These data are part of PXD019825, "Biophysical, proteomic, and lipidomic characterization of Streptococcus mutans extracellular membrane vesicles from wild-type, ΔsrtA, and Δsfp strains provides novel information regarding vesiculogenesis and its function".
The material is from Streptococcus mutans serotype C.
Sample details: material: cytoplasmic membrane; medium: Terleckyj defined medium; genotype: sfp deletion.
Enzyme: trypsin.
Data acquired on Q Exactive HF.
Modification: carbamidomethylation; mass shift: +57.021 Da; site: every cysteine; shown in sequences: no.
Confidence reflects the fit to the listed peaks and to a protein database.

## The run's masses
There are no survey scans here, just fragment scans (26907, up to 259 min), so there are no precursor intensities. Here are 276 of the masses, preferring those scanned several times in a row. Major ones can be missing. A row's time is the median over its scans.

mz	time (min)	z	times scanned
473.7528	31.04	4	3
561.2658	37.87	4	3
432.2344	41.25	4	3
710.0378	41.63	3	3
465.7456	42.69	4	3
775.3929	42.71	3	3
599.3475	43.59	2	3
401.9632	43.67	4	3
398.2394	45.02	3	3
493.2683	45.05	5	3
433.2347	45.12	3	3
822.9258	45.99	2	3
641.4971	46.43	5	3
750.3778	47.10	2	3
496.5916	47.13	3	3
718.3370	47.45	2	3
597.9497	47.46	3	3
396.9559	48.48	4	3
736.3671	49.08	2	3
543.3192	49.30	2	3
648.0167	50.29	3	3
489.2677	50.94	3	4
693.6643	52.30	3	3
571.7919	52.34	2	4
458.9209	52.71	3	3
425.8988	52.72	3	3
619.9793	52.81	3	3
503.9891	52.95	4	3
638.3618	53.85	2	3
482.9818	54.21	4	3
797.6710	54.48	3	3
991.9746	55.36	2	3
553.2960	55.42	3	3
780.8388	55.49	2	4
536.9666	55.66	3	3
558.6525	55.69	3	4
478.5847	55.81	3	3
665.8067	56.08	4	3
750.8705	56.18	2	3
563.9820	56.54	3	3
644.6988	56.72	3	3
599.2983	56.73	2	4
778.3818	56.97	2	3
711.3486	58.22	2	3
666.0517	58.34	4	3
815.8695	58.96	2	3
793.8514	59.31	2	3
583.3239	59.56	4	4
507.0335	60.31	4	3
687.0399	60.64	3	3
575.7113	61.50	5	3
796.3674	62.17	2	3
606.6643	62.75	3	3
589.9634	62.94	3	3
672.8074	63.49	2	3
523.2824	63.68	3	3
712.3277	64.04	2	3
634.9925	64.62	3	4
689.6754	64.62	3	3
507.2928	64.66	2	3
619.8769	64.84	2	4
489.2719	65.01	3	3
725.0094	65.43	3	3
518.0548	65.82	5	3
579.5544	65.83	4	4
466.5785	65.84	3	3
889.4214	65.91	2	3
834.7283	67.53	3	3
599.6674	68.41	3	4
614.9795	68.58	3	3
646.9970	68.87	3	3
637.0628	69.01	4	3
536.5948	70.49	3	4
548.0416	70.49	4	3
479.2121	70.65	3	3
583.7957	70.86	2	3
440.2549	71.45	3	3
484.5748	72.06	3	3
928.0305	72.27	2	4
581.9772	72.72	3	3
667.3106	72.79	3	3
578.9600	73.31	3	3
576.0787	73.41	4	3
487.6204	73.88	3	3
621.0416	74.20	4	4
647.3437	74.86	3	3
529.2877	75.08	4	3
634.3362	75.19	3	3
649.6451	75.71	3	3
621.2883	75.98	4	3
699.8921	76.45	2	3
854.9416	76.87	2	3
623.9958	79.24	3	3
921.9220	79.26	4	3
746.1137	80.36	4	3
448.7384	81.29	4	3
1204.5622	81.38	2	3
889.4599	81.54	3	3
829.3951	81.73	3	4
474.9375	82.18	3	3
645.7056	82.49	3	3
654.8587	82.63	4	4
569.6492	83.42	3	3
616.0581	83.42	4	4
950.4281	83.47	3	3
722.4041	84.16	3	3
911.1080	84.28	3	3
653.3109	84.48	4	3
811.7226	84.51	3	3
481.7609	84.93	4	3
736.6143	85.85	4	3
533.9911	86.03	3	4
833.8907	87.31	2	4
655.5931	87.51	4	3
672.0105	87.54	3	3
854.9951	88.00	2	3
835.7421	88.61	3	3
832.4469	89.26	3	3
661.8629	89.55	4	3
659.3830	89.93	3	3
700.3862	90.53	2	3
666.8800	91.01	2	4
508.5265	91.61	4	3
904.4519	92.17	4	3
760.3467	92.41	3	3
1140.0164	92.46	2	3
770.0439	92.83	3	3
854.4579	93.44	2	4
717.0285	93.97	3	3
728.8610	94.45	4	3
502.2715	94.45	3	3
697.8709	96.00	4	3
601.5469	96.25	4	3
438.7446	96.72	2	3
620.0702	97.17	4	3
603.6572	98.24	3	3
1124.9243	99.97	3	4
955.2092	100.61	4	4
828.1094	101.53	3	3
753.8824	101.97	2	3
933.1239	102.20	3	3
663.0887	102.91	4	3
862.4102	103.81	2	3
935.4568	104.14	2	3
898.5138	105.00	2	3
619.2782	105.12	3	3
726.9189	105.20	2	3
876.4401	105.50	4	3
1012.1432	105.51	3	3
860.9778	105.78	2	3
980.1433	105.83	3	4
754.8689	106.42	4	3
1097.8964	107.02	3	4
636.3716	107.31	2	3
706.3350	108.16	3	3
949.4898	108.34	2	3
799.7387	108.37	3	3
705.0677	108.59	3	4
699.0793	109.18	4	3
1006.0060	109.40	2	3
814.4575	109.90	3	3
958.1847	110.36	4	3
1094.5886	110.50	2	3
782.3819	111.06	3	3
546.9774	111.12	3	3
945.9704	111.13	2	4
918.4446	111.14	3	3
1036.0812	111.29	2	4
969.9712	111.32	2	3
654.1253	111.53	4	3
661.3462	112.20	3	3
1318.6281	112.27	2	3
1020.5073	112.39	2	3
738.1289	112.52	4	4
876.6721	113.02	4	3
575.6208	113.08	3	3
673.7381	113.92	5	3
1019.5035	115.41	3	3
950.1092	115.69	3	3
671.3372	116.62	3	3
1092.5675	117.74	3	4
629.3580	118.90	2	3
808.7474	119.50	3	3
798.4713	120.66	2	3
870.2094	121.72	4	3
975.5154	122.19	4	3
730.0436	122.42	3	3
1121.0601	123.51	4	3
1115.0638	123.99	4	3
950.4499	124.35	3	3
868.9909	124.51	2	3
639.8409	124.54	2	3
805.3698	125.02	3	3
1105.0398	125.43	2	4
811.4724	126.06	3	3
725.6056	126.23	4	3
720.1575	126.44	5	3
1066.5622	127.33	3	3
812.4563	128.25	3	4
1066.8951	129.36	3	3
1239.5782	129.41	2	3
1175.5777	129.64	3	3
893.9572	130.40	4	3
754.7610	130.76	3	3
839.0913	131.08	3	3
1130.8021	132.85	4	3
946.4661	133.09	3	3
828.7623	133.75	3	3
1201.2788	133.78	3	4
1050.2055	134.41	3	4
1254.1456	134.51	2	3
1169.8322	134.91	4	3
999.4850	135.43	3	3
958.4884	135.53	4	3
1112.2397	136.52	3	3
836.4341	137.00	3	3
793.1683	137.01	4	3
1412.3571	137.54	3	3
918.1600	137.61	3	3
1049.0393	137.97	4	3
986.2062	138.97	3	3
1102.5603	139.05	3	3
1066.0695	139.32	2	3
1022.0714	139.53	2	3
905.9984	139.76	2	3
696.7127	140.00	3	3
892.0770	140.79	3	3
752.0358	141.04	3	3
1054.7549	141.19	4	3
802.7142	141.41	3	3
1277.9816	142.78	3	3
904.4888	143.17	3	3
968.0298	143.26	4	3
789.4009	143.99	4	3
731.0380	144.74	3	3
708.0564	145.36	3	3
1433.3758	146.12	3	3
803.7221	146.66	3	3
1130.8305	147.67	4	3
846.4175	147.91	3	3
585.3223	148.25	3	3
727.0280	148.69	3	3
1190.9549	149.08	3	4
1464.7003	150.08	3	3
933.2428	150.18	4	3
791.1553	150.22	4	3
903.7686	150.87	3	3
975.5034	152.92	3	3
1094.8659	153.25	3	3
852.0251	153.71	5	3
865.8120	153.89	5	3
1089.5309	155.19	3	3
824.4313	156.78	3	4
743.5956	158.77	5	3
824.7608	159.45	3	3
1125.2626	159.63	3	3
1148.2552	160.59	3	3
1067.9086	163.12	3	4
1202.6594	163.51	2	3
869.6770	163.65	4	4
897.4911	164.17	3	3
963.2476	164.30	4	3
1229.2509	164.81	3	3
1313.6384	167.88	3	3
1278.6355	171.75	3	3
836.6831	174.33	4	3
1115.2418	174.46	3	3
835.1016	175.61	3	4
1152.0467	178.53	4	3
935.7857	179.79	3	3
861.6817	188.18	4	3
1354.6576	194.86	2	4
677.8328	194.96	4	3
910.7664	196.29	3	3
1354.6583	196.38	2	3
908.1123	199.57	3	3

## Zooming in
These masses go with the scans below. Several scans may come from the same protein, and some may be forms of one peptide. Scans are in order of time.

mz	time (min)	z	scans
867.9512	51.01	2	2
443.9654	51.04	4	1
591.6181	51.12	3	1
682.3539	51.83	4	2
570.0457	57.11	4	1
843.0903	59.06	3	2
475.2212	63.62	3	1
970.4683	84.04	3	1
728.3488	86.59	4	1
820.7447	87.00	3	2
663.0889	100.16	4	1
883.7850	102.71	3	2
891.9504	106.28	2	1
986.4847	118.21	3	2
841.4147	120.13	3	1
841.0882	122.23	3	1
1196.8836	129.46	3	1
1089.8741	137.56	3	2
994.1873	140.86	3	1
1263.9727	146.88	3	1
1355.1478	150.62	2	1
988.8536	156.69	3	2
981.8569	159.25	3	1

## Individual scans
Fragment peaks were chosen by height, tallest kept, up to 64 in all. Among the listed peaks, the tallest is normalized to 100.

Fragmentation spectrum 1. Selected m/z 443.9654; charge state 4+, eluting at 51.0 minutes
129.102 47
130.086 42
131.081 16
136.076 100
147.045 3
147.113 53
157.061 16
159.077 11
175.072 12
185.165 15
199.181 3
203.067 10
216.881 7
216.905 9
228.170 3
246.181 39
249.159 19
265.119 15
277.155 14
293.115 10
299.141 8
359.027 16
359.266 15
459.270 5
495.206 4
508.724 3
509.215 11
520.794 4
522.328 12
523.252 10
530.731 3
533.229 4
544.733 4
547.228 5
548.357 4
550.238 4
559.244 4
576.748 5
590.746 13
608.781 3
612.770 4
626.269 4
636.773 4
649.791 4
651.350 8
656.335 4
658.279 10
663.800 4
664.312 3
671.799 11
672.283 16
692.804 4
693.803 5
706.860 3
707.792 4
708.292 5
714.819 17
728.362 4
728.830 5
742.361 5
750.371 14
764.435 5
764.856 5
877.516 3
Marked peaks: no assignments
Best match: no peptide assigned

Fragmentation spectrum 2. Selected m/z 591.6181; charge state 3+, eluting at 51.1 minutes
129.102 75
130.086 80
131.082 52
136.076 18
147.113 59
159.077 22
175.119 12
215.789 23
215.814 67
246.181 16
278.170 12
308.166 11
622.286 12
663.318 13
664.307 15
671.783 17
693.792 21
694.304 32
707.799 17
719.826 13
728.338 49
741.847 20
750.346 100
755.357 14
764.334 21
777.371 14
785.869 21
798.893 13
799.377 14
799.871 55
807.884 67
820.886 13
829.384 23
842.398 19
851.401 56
Marked peaks: [(129.102, "y1-H2O"), (130.086, "y1-NH3"), (131.082, "a2"), (136.076, "immonium Y"), (147.113, "y1"), (159.077, "b2"), (246.181, "y2"), (707.799, "b12^2"), (764.334, "b13^2"), (798.893, "y13-H2O^2"), (799.377, "y13-NH3^2"), (807.884, "y13^2"), (842.398, "y14-H2O^2"), (851.401, "y14^2")]
Best match: ASDSTTYKPVYYIVK, carrying a calcium ion in place of two protons (+37.947 Da) at an undetermined site
Confidence: about even, 40%
Source protein: Foldase protein PrsA (prsA, Q8CVC6), if the peptide is right

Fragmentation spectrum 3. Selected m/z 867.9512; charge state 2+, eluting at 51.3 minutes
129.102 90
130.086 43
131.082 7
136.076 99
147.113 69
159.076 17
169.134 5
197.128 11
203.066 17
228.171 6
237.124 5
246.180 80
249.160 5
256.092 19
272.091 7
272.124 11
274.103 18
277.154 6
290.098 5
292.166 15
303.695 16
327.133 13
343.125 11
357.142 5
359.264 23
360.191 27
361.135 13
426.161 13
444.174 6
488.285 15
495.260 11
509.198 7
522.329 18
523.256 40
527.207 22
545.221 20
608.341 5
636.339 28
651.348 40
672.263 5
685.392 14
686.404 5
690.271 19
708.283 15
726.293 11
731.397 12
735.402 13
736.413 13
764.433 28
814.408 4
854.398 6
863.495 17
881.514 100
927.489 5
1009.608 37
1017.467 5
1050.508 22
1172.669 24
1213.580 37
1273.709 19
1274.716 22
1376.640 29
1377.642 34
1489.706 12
Marked peaks: [(129.102, "y1-H2O"), (130.086, "y1-NH3"), (131.082, "a2"), (136.076, "immonium Y"), (147.113, "y1"), (159.076, "b2"), (169.134, "int PV-CO"), (197.128, "int PV"), (203.066, "int SD"), (228.171, "y2-H2O"), (246.180, "y2"), (249.160, "int YI-CO"), (256.092, "b3-H2O"), (274.103, "b3"), (277.154, "int YI"), (290.098, "int SDS"), (292.166, "int YK"), (327.133, "int YY"), (343.125, "b4-H2O"), (359.264, "y3"), (360.191, "int PVY"), (361.135, "b4"), (444.174, "b5-H2O"), (488.285, "int YKPV"), (522.329, "y4"), (523.256, "int PVYY"), (545.221, "b6-H2O"), (636.339, "int PVYYI"), (685.392, "y5"), (708.283, "b7-H2O"), (726.293, "b7"), (731.397, "y12^2"), (735.402, "int PVYYIV"), (881.514, "y7"), (1009.608, "y8"), (1050.508, "b10"), (1172.669, "y9"), (1213.580, "b11"), (1273.709, "y10"), (1274.716, "y10 13C"), (1376.640, "b12"), (1377.642, "b12 13C"), (1489.706, "b13")]
Best match: ASDSTTYKPVYYIVK
Confidence: almost certain, 99%
Source protein: Foldase protein PrsA (prsA, Q8CVC6)

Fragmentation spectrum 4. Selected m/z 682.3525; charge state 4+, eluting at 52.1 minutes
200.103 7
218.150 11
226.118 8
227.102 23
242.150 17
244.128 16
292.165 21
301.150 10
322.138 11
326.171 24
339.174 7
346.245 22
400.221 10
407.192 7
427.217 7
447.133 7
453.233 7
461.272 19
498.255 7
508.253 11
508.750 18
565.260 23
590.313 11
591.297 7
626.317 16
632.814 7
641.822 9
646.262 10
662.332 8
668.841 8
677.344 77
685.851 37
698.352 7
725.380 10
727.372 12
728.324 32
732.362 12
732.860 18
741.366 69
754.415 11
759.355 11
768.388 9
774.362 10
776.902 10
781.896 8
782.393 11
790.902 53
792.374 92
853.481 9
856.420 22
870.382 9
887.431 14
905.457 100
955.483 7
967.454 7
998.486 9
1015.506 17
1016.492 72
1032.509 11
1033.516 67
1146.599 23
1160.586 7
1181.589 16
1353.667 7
Marked peaks: [(200.103, "int AQ"), (218.150, "y2"), (227.102, "int PE"), (242.150, "int IQ"), (244.128, "int KD"), (292.165, "int YK"), (301.150, "int TAQ"), (322.138, "b3"), (326.171, "int PEV"), (339.174, "y6^2"), (346.245, "y3"), (400.221, "int VTAQ"), (407.192, "int YKD"), (427.217, "int PEVT"), (447.133, "int DSED"), (453.233, "y8^2"), (461.272, "y4"), (498.255, "int PEVTA"), (508.253, "y9-H2O^2"), (508.750, "y9-NH3^2"), (565.260, "b5"), (590.313, "y5"), (591.297, "b10^2"), (626.317, "int PEVTAQ"), (632.814, "b11-H2O^2"), (641.822, "b11^2"), (677.344, "y6"), (728.324, "b6"), (732.362, "b13-H2O^2"), (732.860, "b13-NH3^2"), (741.366, "b13^2"), (774.362, "y7-H2O"), (781.896, "b14-H2O^2"), (782.393, "b14-NH3^2"), (790.902, "b14^2"), (792.374, "y7"), (856.420, "b7"), (905.457, "y8"), (1015.506, "y9-H2O"), (1016.492, "y9-NH3"), (1033.516, "y9"), (1146.599, "y10"), (1181.589, "b10"), (1353.667, "b12")]
Best match: SAYKDYKPEVTAQVIQLDSEDKAK
Confidence: almost certain, 99%
Source protein: Foldase protein PrsA (prsA, Q8CVC6)

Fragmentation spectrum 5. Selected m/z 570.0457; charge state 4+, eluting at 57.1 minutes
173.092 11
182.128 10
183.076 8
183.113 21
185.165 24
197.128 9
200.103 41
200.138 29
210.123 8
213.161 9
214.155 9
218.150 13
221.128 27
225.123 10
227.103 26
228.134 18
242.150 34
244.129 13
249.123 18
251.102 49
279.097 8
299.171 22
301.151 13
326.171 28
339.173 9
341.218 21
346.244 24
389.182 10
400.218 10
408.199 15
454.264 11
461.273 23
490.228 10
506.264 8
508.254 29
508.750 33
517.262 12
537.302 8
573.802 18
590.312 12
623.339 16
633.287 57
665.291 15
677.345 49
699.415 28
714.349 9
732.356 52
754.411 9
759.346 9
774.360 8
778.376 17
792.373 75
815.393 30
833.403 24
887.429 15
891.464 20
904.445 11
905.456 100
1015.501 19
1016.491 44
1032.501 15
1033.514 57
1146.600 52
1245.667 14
Against scan 4, the neutral mass is about 449.23 Da lighter. Recurring here: that scan's y4, y5, y6, y6^2, y7, y8, y9 and y10. Shifted by that mass: scan 4's b6 to 279.097 (b2 here), b10 to 732.356 (b6 here), b12 to 904.445 (b8 here).
Marked peaks: [(173.092, "int TA"), (185.165, "int VI-CO"), (200.103, "int AQ"), (200.138, "y2-H2O"), (213.161, "int VI"), (214.155, "int IQ-CO"), (218.150, "y2"), (227.103, "int PE"), (228.134, "int QV"), (242.150, "int IQ"), (244.129, "int DK"), (251.102, "a2"), (279.097, "b2"), (299.171, "int AQV"), (301.151, "int TAQ"), (326.171, "int PEV"), (339.173, "y6^2"), (341.218, "int QVI"), (346.244, "y3"), (389.182, "b3-H2O"), (400.218, "int VTAQ"), (408.199, "b7-H2O^2"), (454.264, "int KPEV"), (461.273, "y4"), (508.254, "y9-H2O^2"), (508.750, "y9-NH3^2"), (517.262, "y9^2"), (573.802, "y10^2"), (590.312, "y5"), (623.339, "y11^2"), (633.287, "b5"), (677.345, "y6"), (714.349, "b6-H2O"), (732.356, "b6"), (774.360, "y7-H2O"), (792.373, "y7"), (815.393, "b7-H2O"), (833.403, "b7"), (904.445, "b8"), (905.456, "y8"), (1015.501, "y9-H2O"), (1016.491, "y9-NH3"), (1032.501, "b9"), (1033.514, "y9"), (1146.600, "y10"), (1245.667, "y11")]
Best match: DYKPEVTAQVIQLDSEDKAK
Confidence: almost certain, 99%
Source protein: Foldase protein PrsA (prsA, Q8CVC6)

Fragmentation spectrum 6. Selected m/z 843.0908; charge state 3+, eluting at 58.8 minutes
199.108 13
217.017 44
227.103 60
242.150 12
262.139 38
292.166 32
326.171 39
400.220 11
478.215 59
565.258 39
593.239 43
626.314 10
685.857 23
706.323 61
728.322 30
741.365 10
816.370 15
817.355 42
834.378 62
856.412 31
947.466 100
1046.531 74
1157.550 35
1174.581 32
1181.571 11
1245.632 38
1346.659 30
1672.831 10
Compared with scan 4, the neutral mass is about 199.13 Da lighter. Recurring here: scan 4's b5, b6, b7, b10 and b13^2. Shifted by that mass: that scan's y4 to 262.139 (y2 here), y6 to 478.215 (y4 here), y7 to 593.239 (y5 here), y8 to 706.323 (y6 here), y9 to 834.378 (y7 here).
Marked peaks: [(199.108, "int PE-CO"), (227.103, "int PE"), (242.150, "int IQ"), (262.139, "y2"), (292.166, "int YK"), (326.171, "int PEV"), (400.220, "int VTAQ"), (478.215, "y4"), (565.258, "b5"), (593.239, "y5"), (626.314, "int PEVTAQ"), (706.323, "y6"), (728.322, "b6"), (741.365, "b13^2"), (816.370, "y7-H2O"), (817.355, "y7-NH3"), (834.378, "y7"), (856.412, "b7"), (947.466, "y8"), (1046.531, "y9"), (1157.550, "y10-NH3"), (1174.581, "y10"), (1181.571, "b10"), (1245.632, "y11"), (1346.659, "y12")]
Best match: SAYKDYKPEVTAQVIQLDSEDK
Confidence: almost certain, 99%
Source protein: Foldase protein PrsA (prsA, Q8CVC6)

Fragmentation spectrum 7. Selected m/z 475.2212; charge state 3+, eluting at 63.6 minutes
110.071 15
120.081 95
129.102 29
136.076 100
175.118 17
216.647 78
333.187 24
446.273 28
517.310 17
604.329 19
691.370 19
Marked peaks: [(120.081, "immonium F"), (136.076, "immonium Y"), (175.118, "y1"), (333.187, "y3"), (446.273, "y4"), (517.310, "y5"), (691.370, "y7")]
Best match: YYGDSFSSALASR
Confidence: highly likely, 90%
Source protein: Foldase protein PrsA (prsA, Q8CVC6)

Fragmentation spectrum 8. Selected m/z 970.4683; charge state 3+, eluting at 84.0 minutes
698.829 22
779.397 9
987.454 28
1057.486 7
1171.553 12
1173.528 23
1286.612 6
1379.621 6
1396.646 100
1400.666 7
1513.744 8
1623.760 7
Marked peaks: [(698.829, "y11^2"), (779.397, "y6"), (987.454, "b11"), (1057.486, "y8"), (1171.553, "y9"), (1173.528, "b12"), (1286.612, "b13"), (1379.621, "y11-NH3"), (1396.646, "y11"), (1400.666, "b14"), (1513.744, "b15"), (1623.760, "y13")]
Best match: KGTGPGAEMTGWLNLPQNYDKEEFAR
Confidence: highly likely, 90%
Source protein: Glucose-6-phosphate isomerase (pgi, Q9X670)

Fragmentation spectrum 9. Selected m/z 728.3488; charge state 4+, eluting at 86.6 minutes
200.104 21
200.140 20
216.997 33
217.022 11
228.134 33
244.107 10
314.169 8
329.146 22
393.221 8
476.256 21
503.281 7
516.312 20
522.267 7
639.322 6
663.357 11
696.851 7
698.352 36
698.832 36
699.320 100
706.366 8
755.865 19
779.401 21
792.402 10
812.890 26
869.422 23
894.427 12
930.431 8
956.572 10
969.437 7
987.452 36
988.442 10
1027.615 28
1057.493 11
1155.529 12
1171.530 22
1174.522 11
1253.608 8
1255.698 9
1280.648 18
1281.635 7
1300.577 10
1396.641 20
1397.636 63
Relative to scan 8, this peptide measures about 0.98 Da heavier. The peaks in common include that scan's b11, y6, y8 and y9. Shifted by that mass, divided by the ion's charge: that scan's y11 to 1397.636, y11^2 to 699.320.
Marked peaks: [(200.140, "int LN-CO"), (228.134, "int LN"), (244.107, "int GW"), (393.221, "y3"), (522.267, "y4"), (698.352, "b8"), (699.320, "y11^2"), (755.865, "y12^2"), (779.401, "y6"), (812.890, "y13^2"), (869.422, "y14^2"), (894.427, "y7"), (930.431, "b10"), (969.437, "b11-H2O"), (987.452, "b11"), (1057.493, "y8"), (1155.529, "b12-H2O"), (1171.530, "y9"), (1300.577, "y10"), (1397.636, "y11")]
Best match: KGTGPGAEMTGWLNLPQ(+0.98)NYDKEEFAR
Confidence: more likely than not, 75%
Lower-ranked matches: KGTGPGAEMTGWLNLPQN(+0.98)YDKEEFAR, less likely, 20%
Too few site-determining ions to place the modification firmly.
Source protein: Glucose-6-phosphate isomerase (pgi, Q9X670)

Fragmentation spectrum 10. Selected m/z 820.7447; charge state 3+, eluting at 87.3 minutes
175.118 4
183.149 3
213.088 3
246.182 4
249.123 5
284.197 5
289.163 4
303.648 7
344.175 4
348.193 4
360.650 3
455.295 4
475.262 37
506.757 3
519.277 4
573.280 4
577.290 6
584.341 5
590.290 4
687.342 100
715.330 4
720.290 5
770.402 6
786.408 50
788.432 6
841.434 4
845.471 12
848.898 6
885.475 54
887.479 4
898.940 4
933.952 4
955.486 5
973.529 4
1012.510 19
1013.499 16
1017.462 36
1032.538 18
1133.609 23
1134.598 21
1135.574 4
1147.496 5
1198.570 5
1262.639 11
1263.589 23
Marked peaks: [(175.118, "y1"), (213.088, "int PD"), (249.123, "int TF"), (289.163, "y3"), (344.175, "y7^2"), (348.193, "int TFV"), (455.295, "b5"), (475.262, "y5"), (506.757, "b11^2"), (584.341, "b6"), (590.290, "y6"), (687.342, "y7"), (770.402, "b8"), (786.408, "y8"), (841.434, "b9"), (885.475, "y9"), (955.486, "b10"), (1012.510, "b11"), (1032.538, "y10"), (1133.609, "y11"), (1198.570, "b12"), (1262.639, "y12")]
Best match: GAVKVEADANGWETFVVPDSVGGR
Confidence: almost certain, 99%
Source protein: Glucose-6-phosphate isomerase (pgi, Q9X670)

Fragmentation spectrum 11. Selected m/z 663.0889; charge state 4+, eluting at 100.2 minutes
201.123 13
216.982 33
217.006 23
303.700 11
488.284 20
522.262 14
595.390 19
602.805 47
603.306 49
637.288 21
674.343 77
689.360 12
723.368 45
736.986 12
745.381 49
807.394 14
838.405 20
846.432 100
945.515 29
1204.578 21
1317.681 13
Marked peaks: [(201.123, "int VT"), (488.284, "y4"), (602.805, "b10^2"), (603.306, "y5"), (674.343, "y6"), (723.368, "b12^2"), (745.381, "y7"), (846.432, "y8"), (945.515, "y9"), (1204.578, "b10"), (1317.681, "b11")]
Best match: KFLASHELDYIQMQVTAADEALR
Confidence: highly likely, 90%
Source protein: Glucose-6-phosphate isomerase (pgi, Q9X670)

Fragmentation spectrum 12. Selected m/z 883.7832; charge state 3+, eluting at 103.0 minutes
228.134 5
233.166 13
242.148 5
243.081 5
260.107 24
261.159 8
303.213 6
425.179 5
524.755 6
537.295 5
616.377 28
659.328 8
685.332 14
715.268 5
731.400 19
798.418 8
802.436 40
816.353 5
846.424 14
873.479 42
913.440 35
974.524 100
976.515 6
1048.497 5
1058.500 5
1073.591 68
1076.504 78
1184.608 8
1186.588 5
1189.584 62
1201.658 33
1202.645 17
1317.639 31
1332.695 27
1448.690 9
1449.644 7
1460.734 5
Marked peaks: [(228.134, "int QV"), (233.166, "a2"), (242.148, "int IQ"), (260.107, "int QM"), (261.159, "b2"), (303.213, "y2"), (425.179, "int ASHE"), (537.295, "y10^2"), (616.377, "y5"), (659.328, "b11^2"), (685.332, "b6"), (731.400, "y6"), (798.418, "b7"), (802.436, "y7"), (873.479, "y8"), (913.440, "b8"), (974.524, "y9"), (1058.500, "b9-H2O"), (1073.591, "y10"), (1076.504, "b9"), (1184.608, "y11-NH3"), (1186.588, "y21-NH3^2"), (1189.584, "b10"), (1201.658, "y11"), (1317.639, "b11"), (1332.695, "y12"), (1448.690, "b12"), (1460.734, "y13")]
Best match: FLASHELDYIQMQVTAADEALRK
Confidence: almost certain, 99%
Source protein: Glucose-6-phosphate isomerase (pgi, Q9X670)

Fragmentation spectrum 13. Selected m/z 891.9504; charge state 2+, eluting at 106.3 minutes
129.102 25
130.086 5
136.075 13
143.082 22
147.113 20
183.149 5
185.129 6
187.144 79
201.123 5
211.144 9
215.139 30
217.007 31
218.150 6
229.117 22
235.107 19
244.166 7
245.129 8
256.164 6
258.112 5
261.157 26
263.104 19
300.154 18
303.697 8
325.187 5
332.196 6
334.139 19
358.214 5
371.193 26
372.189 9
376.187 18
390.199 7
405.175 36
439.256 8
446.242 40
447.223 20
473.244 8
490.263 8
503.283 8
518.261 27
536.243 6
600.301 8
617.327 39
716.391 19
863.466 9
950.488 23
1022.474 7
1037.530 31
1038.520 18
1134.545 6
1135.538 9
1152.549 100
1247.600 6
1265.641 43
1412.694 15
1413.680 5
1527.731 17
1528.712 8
Marked peaks: [(129.102, "y1-H2O"), (130.086, "y1-NH3"), (143.082, "b2"), (147.113, "y1"), (185.129, "int AI"), (201.123, "int ID-CO"), (229.117, "int ID"), (235.107, "int SF"), (256.164, "b3"), (261.157, "y2"), (263.104, "int DF"), (300.154, "int AID"), (371.193, "b4"), (372.189, "y3-H2O"), (376.187, "int IDF"), (390.199, "y3"), (447.223, "int AIDF"), (490.263, "a5"), (503.283, "y4"), (518.261, "b5"), (600.301, "y5-NH3"), (617.327, "y5"), (716.391, "y6"), (863.466, "y7"), (950.488, "y8"), (1037.530, "y9"), (1134.545, "y10-H2O"), (1135.538, "y10-NH3"), (1152.549, "y10"), (1265.641, "y11"), (1412.694, "y12"), (1527.731, "y13")]
Best match: AAIDFLN(+0.98)SSFVNLENK
Confidence: almost certain, 98%
Source protein: Glucose-6-phosphate isomerase (pgi, Q9X670)

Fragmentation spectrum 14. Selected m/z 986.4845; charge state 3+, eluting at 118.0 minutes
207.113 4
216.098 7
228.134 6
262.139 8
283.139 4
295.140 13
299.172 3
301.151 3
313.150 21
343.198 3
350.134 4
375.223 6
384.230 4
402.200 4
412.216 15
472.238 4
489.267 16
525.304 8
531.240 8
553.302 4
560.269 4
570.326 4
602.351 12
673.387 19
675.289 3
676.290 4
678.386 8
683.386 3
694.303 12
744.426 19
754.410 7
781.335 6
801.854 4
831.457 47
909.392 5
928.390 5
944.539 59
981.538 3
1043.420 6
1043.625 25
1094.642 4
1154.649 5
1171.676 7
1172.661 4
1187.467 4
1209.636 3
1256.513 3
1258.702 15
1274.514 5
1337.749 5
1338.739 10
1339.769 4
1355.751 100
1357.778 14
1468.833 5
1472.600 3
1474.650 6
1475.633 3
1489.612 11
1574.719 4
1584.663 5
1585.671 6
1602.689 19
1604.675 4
Marked peaks: [(216.098, "int TN"), (228.134, "int NL"), (262.139, "y2"), (283.139, "b3-H2O"), (295.140, "int PSQ-H2O"), (299.172, "int ALN"), (301.151, "b3"), (313.150, "int PSQ"), (343.198, "int LSAA"), (350.134, "int SFD"), (375.223, "y3"), (402.200, "b4"), (412.216, "int NLPS"), (472.238, "y4-NH3"), (489.267, "y4"), (525.304, "int PSQVL"), (531.240, "b5"), (602.351, "y5"), (673.387, "y6"), (676.290, "b6-H2O"), (678.386, "y13^2"), (694.303, "b6"), (744.426, "y7"), (781.335, "b7"), (801.854, "b15^2"), (831.457, "y8"), (944.539, "y9"), (1043.420, "b9"), (1154.649, "y11-NH3"), (1171.676, "y11"), (1256.513, "b12-H2O"), (1258.702, "y12"), (1274.514, "b12"), (1337.749, "y13-H2O"), (1338.739, "y13-NH3"), (1355.751, "y13"), (1468.833, "y14"), (1489.612, "b14"), (1584.663, "b15-H2O"), (1585.671, "b15-NH3"), (1602.689, "b15")]
Best match: GDKTEYSFDSGSTNLPSQVLSAALNLDK
Confidence: almost certain, 99%
Source protein: Foldase protein PrsA (prsA, Q8CVC6)

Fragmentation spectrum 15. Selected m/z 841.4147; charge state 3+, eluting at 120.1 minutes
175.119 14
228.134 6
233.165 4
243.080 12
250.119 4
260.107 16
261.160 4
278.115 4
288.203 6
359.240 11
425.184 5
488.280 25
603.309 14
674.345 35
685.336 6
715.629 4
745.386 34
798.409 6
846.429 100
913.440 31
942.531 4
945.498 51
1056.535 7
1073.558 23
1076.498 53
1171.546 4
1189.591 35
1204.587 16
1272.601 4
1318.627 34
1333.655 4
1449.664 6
Relative to scan 11, the neutral mass is about 127.10 Da lighter. The peaks in common include that scan's y4, y5, y6, y7, y8 and y9.
Marked peaks: [(175.119, "y1"), (228.134, "int QV"), (233.165, "a2"), (260.107, "int MQ"), (261.160, "b2"), (288.203, "y2"), (359.240, "y3"), (488.280, "y4"), (603.309, "y5"), (674.345, "y6"), (685.336, "b6"), (745.386, "y7"), (798.409, "b7"), (846.429, "y8"), (913.440, "b8"), (945.498, "y9"), (1056.535, "y10-NH3"), (1073.558, "y10"), (1076.498, "b9"), (1189.591, "b10"), (1204.587, "y11"), (1318.627, "b11"), (1333.655, "y12"), (1449.664, "b12")]
Best match: FLASHELDYIQ(+0.98)MQVTAADEALR
Confidence: highly likely, 95%
Source protein: Glucose-6-phosphate isomerase (pgi, Q9X670)

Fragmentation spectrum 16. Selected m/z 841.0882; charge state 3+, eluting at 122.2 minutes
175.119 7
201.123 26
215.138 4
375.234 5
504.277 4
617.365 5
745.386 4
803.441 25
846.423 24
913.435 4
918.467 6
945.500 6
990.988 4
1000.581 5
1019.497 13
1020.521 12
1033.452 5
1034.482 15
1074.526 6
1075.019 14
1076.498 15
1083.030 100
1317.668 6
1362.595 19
Against scan 15, this peptide measures about 0.98 Da lighter. Shared peaks include that scan's b8, b9, y1, y7, y8 and y9. Moved by the same mass: scan 15's b11 to 1317.668.
Marked peaks: [(175.119, "y1"), (745.386, "y7"), (846.423, "y8"), (913.435, "b8"), (945.500, "y9"), (1076.498, "b9"), (1317.668, "b11")]
Best match: FLASHELDYIQMQVTAADEALR
Confidence: highly likely, 90%
Source protein: Glucose-6-phosphate isomerase (pgi, Q9X670)

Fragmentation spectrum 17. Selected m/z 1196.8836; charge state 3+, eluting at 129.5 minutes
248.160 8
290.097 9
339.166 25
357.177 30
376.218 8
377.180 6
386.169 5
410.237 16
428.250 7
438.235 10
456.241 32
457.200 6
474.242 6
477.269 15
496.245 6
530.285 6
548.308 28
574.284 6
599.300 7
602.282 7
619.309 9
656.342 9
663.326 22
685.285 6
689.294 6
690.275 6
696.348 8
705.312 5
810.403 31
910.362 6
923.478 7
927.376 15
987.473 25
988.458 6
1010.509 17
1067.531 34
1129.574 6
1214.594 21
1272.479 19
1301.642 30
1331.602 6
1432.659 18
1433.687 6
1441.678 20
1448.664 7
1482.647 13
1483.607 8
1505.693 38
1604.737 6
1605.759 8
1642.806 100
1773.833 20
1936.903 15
Marked peaks: no assignments
Best match: unassigned
Several fragments fit a peptide of similar m/z: AAANESYGYTEDPIVSSDIVGM(+15.99)SFGSLFDATQTK/3 at m/z 1196.56, with y2 248.160, y3 376.218, y4 477.269, y5 548.308, y6 663.326, y7 810.403, y8 923.478, y9 1010.509, y10 1067.531, y12 1301.642, y13 1448.664, b14 1482.647, y14 1505.693

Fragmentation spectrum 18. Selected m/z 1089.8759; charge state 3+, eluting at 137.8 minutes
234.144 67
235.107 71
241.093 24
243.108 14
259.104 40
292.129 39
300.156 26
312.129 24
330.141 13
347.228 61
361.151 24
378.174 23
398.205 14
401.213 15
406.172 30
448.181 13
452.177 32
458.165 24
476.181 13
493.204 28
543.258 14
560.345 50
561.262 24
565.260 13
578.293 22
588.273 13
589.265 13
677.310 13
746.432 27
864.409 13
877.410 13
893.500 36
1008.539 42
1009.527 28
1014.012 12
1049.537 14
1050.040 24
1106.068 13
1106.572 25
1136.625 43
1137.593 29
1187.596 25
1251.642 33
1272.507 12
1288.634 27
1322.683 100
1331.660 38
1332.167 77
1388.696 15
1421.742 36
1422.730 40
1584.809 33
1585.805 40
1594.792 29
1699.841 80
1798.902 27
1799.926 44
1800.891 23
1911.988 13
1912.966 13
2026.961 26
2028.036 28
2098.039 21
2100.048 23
Marked peaks: [(234.144, "y2"), (235.107, "b2"), (241.093, "int GNS-H2O"), (243.108, "int AGN"), (259.104, "int GNS"), (292.129, "b3"), (347.228, "y3"), (378.174, "a4"), (406.172, "b4"), (452.177, "int SSNY"), (476.181, "b5-NH3"), (493.204, "b5"), (560.345, "y5"), (588.273, "b6-H2O"), (589.265, "b6-NH3"), (746.432, "y7"), (893.500, "y8"), (1008.539, "y9"), (1014.012, "y18^2"), (1049.537, "y19^2"), (1050.040, "y19^2 13C"), (1106.068, "y20^2"), (1106.572, "y20^2 13C"), (1136.625, "y10"), (1187.596, "y21^2"), (1251.642, "y11"), (1322.683, "y12"), (1331.660, "y24^2"), (1332.167, "y24^2 13C"), (1421.742, "y13"), (1422.730, "y26-H2O^2"), (1584.809, "y14"), (1585.805, "y14 13C"), (1699.841, "y15"), (1798.902, "y16"), (1911.988, "y17"), (2098.039, "y19")]
Best match: YAGNSISSNYLADLVDYVADKDFSVNVISK
Confidence: almost certain, 99%
Source protein: Glucose-6-phosphate isomerase (pgi, Q9X670)

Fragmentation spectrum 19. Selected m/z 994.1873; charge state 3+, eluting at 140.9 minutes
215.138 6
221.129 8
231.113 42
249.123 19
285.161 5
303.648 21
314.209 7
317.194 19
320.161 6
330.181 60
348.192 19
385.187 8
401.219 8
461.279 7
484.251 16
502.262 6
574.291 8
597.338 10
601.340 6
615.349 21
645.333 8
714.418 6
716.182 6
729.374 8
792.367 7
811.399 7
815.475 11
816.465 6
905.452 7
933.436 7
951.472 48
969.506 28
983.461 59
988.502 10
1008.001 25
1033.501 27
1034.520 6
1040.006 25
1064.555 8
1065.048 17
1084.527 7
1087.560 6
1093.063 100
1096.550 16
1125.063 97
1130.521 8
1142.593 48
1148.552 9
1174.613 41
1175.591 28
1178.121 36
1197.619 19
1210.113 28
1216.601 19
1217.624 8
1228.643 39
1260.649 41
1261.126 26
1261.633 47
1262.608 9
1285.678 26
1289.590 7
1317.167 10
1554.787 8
Marked peaks: [(215.138, "int LT"), (221.129, "a2"), (231.113, "b2-H2O"), (249.123, "b2"), (314.209, "int TVL"), (317.194, "y3"), (330.181, "b3-H2O"), (348.192, "b3"), (461.279, "b4"), (574.291, "y6"), (615.349, "b6-H2O"), (645.333, "y7"), (714.418, "b7-H2O"), (792.367, "y8"), (905.452, "y9"), (951.472, "y20-CH4SO^2"), (969.506, "y10-CH4SO"), (983.461, "y20^2"), (988.502, "precursor-NH3^3"), (1033.501, "y10"), (1040.006, "y21^2"), (1064.555, "y22-CH4SO^2"), (1065.048, "y22-CH4SO^2 13C"), (1087.560, "y22-H2O^2"), (1093.063, "y23-CH4SO^2"), (1096.550, "y22^2"), (1125.063, "y23^2"), (1130.521, "y11-H2O"), (1142.593, "y24-CH4SO^2"), (1148.552, "y11"), (1174.613, "y24^2"), (1178.121, "y25-CH4SO^2"), (1197.619, "y12-CH4SO"), (1210.113, "y25^2"), (1228.643, "y26-CH4SO^2"), (1260.649, "y26^2"), (1261.633, "y12"), (1317.167, "y27^2")]
Best match: FTVLTAVGLLPIAASGADLDQLM(+15.99)AGAEAAR, carrying a sodium ion in place of a proton (+21.982 Da) at an undetermined site
Confidence: highly likely, 90%
Source protein: Glucose-6-phosphate isomerase (pgi, Q9X670)

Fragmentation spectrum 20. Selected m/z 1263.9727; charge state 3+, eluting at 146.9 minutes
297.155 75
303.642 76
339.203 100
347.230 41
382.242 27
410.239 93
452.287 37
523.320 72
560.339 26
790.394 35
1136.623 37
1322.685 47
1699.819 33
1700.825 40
Against scan 18, this peptide measures about 522.29 Da heavier. Recurring here: scan 18's y3, y5, y10 and y12.
Marked peaks: [(297.155, "b3"), (339.203, "int PQI"), (347.230, "y3"), (382.242, "a4"), (410.239, "b4"), (452.287, "int PQIL"), (523.320, "b5"), (560.339, "y5"), (1136.623, "y10"), (1322.685, "y12")]
Best match: APQILYAGNSISSNYLADLVDYVADKDFSVNVISK
Confidence: about even, 60%
Source protein: Glucose-6-phosphate isomerase (pgi, Q9X670), if the peptide is right

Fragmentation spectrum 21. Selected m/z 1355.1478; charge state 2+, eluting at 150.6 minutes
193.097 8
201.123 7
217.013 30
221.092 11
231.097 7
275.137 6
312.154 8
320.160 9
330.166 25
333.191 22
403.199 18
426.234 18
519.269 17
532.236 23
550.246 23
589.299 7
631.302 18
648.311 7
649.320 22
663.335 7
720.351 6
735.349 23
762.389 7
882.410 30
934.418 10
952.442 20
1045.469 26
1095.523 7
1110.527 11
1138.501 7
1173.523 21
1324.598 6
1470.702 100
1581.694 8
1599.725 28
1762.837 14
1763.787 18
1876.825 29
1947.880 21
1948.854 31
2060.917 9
Marked peaks: [(193.097, "a2"), (201.123, "int VT"), (221.092, "b2"), (231.097, "int TE"), (312.154, "int VTE-H2O"), (320.160, "b3"), (330.166, "int VTE"), (333.191, "y2"), (403.199, "b4-H2O"), (426.234, "int PSLQ"), (519.269, "y3"), (532.236, "b5-H2O"), (550.246, "b5"), (589.299, "int PSLQY"), (631.302, "b6-H2O"), (648.311, "y4"), (649.320, "b6"), (735.349, "y5"), (762.389, "b7"), (882.410, "y6"), (1045.469, "y7"), (1110.527, "b10"), (1173.523, "y8"), (1470.702, "y11"), (1599.725, "y12"), (1762.837, "y13"), (1876.825, "y14"), (1947.880, "y15")]
Best match: GYVTEVLANYEPSLQYFSEWWK
Confidence: almost certain, 99%
Source protein: Glucose-6-phosphate isomerase (pgi, Q9X670)

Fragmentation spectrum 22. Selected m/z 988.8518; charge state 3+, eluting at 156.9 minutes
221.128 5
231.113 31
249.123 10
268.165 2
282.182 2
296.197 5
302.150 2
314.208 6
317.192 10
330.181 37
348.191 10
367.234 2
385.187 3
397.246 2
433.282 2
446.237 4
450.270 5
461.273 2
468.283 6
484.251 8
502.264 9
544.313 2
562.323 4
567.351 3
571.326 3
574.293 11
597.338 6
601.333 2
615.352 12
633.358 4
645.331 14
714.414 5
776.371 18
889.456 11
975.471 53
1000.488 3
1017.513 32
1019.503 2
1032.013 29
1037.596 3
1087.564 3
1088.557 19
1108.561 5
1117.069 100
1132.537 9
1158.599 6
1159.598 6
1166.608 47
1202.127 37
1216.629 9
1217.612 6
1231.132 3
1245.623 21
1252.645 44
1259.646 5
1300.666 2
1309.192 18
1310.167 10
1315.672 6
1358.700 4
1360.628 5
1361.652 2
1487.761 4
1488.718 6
Marked peaks: no assignments
Best match: unassigned

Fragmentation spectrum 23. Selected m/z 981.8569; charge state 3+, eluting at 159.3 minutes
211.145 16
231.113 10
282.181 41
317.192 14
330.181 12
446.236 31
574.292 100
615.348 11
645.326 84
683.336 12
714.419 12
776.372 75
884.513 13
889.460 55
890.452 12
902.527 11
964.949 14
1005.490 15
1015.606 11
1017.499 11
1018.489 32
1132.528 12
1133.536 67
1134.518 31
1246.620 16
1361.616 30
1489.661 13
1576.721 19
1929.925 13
Against scan 19, this peptide measures about 36.99 Da lighter. Recurring here: scan 19's y3, y6 and y7.
Marked peaks: [(211.145, "int LP"), (231.113, "b2-H2O"), (282.181, "int PIA"), (317.192, "y3"), (330.181, "b3-H2O"), (446.236, "y4"), (574.292, "y6"), (615.348, "b6-H2O"), (645.326, "y7"), (714.419, "b7-H2O"), (776.372, "y8"), (884.513, "b9-H2O"), (889.460, "y9"), (902.527, "b9"), (1015.606, "b10"), (1018.489, "y10"), (1133.536, "y11"), (1246.620, "y12"), (1361.616, "y13"), (1576.721, "y16")]
Best match: FTVLTAVGLLPIAASGADLDQ(+0.98)LMAGAEAAR
Confidence: highly likely, 90%
Source protein: Glucose-6-phosphate isomerase (pgi, Q9X670)

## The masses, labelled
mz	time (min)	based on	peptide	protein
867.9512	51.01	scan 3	ASDSTTYKPVYYIVK	prsA
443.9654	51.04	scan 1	unknown	-
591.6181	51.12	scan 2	ASDSTTYKPVYYIVK + a calcium ion in place of two protons (+37.947 Da) (site open) (only a guess)	prsA, if the peptide is right
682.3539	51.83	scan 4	SAYKDYKPEVTAQVIQLDSEDKAK	prsA
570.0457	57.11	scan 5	DYKPEVTAQVIQLDSEDKAK	prsA
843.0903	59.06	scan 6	SAYKDYKPEVTAQVIQLDSEDK	prsA
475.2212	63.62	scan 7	YYGDSFSSALASR	prsA
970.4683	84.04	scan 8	KGTGPGAEMTGWLNLPQNYDKEEFAR	pgi
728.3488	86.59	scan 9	KGTGPGAEMTGWLNLPQ(+0.98)NYDKEEFAR (site uncertain)	pgi
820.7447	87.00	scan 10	GAVKVEADANGWETFVVPDSVGGR	pgi
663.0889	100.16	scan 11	KFLASHELDYIQMQVTAADEALR	pgi
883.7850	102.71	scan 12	FLASHELDYIQMQVTAADEALRK	pgi
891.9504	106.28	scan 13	AAIDFLN(+0.98)SSFVNLENK	pgi
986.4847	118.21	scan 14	GDKTEYSFDSGSTNLPSQVLSAALNLDK	prsA
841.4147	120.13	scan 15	FLASHELDYIQ(+0.98)MQVTAADEALR	pgi
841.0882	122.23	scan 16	FLASHELDYIQMQVTAADEALR	pgi
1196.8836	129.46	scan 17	unknown	-
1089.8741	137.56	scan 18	YAGNSISSNYLADLVDYVADKDFSVNVISK	pgi
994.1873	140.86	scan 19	FTVLTAVGLLPIAASGADLDQLM(+15.99)AGAEAAR and a sodium ion in place of a proton (+21.982 Da), position not fixed by the fragments	pgi
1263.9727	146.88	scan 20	APQILYAGNSISSNYLADLVDYVADKDFSVNVISK (uncertain)	pgi, if the peptide is right
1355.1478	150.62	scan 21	GYVTEVLANYEPSLQYFSEWWK	pgi
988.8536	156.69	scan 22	unknown	-
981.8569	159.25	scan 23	FTVLTAVGLLPIAASGADLDQ(+0.98)LMAGAEAAR	pgi

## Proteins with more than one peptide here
- Scans 3, 4, 5, 6, 7 and 14: 6 peptides of Foldase protein PrsA (prsA, Q8CVC6). These scans cover residues 90-102, 138-161, 184-211 and 220-234 of its 333 residues. Scan 2 may belong here too.
- Scans 8, 9, 10, 11, 12, 13, 15, 16, 18, 19, 21 and 23: 9 peptides of Glucose-6-phosphate isomerase (pgi, Q9X670). These scans cover residues 14-62, 91-106, 116-145, 185-238 and 265-286 of its 449 residues. Scan 20 may belong here too.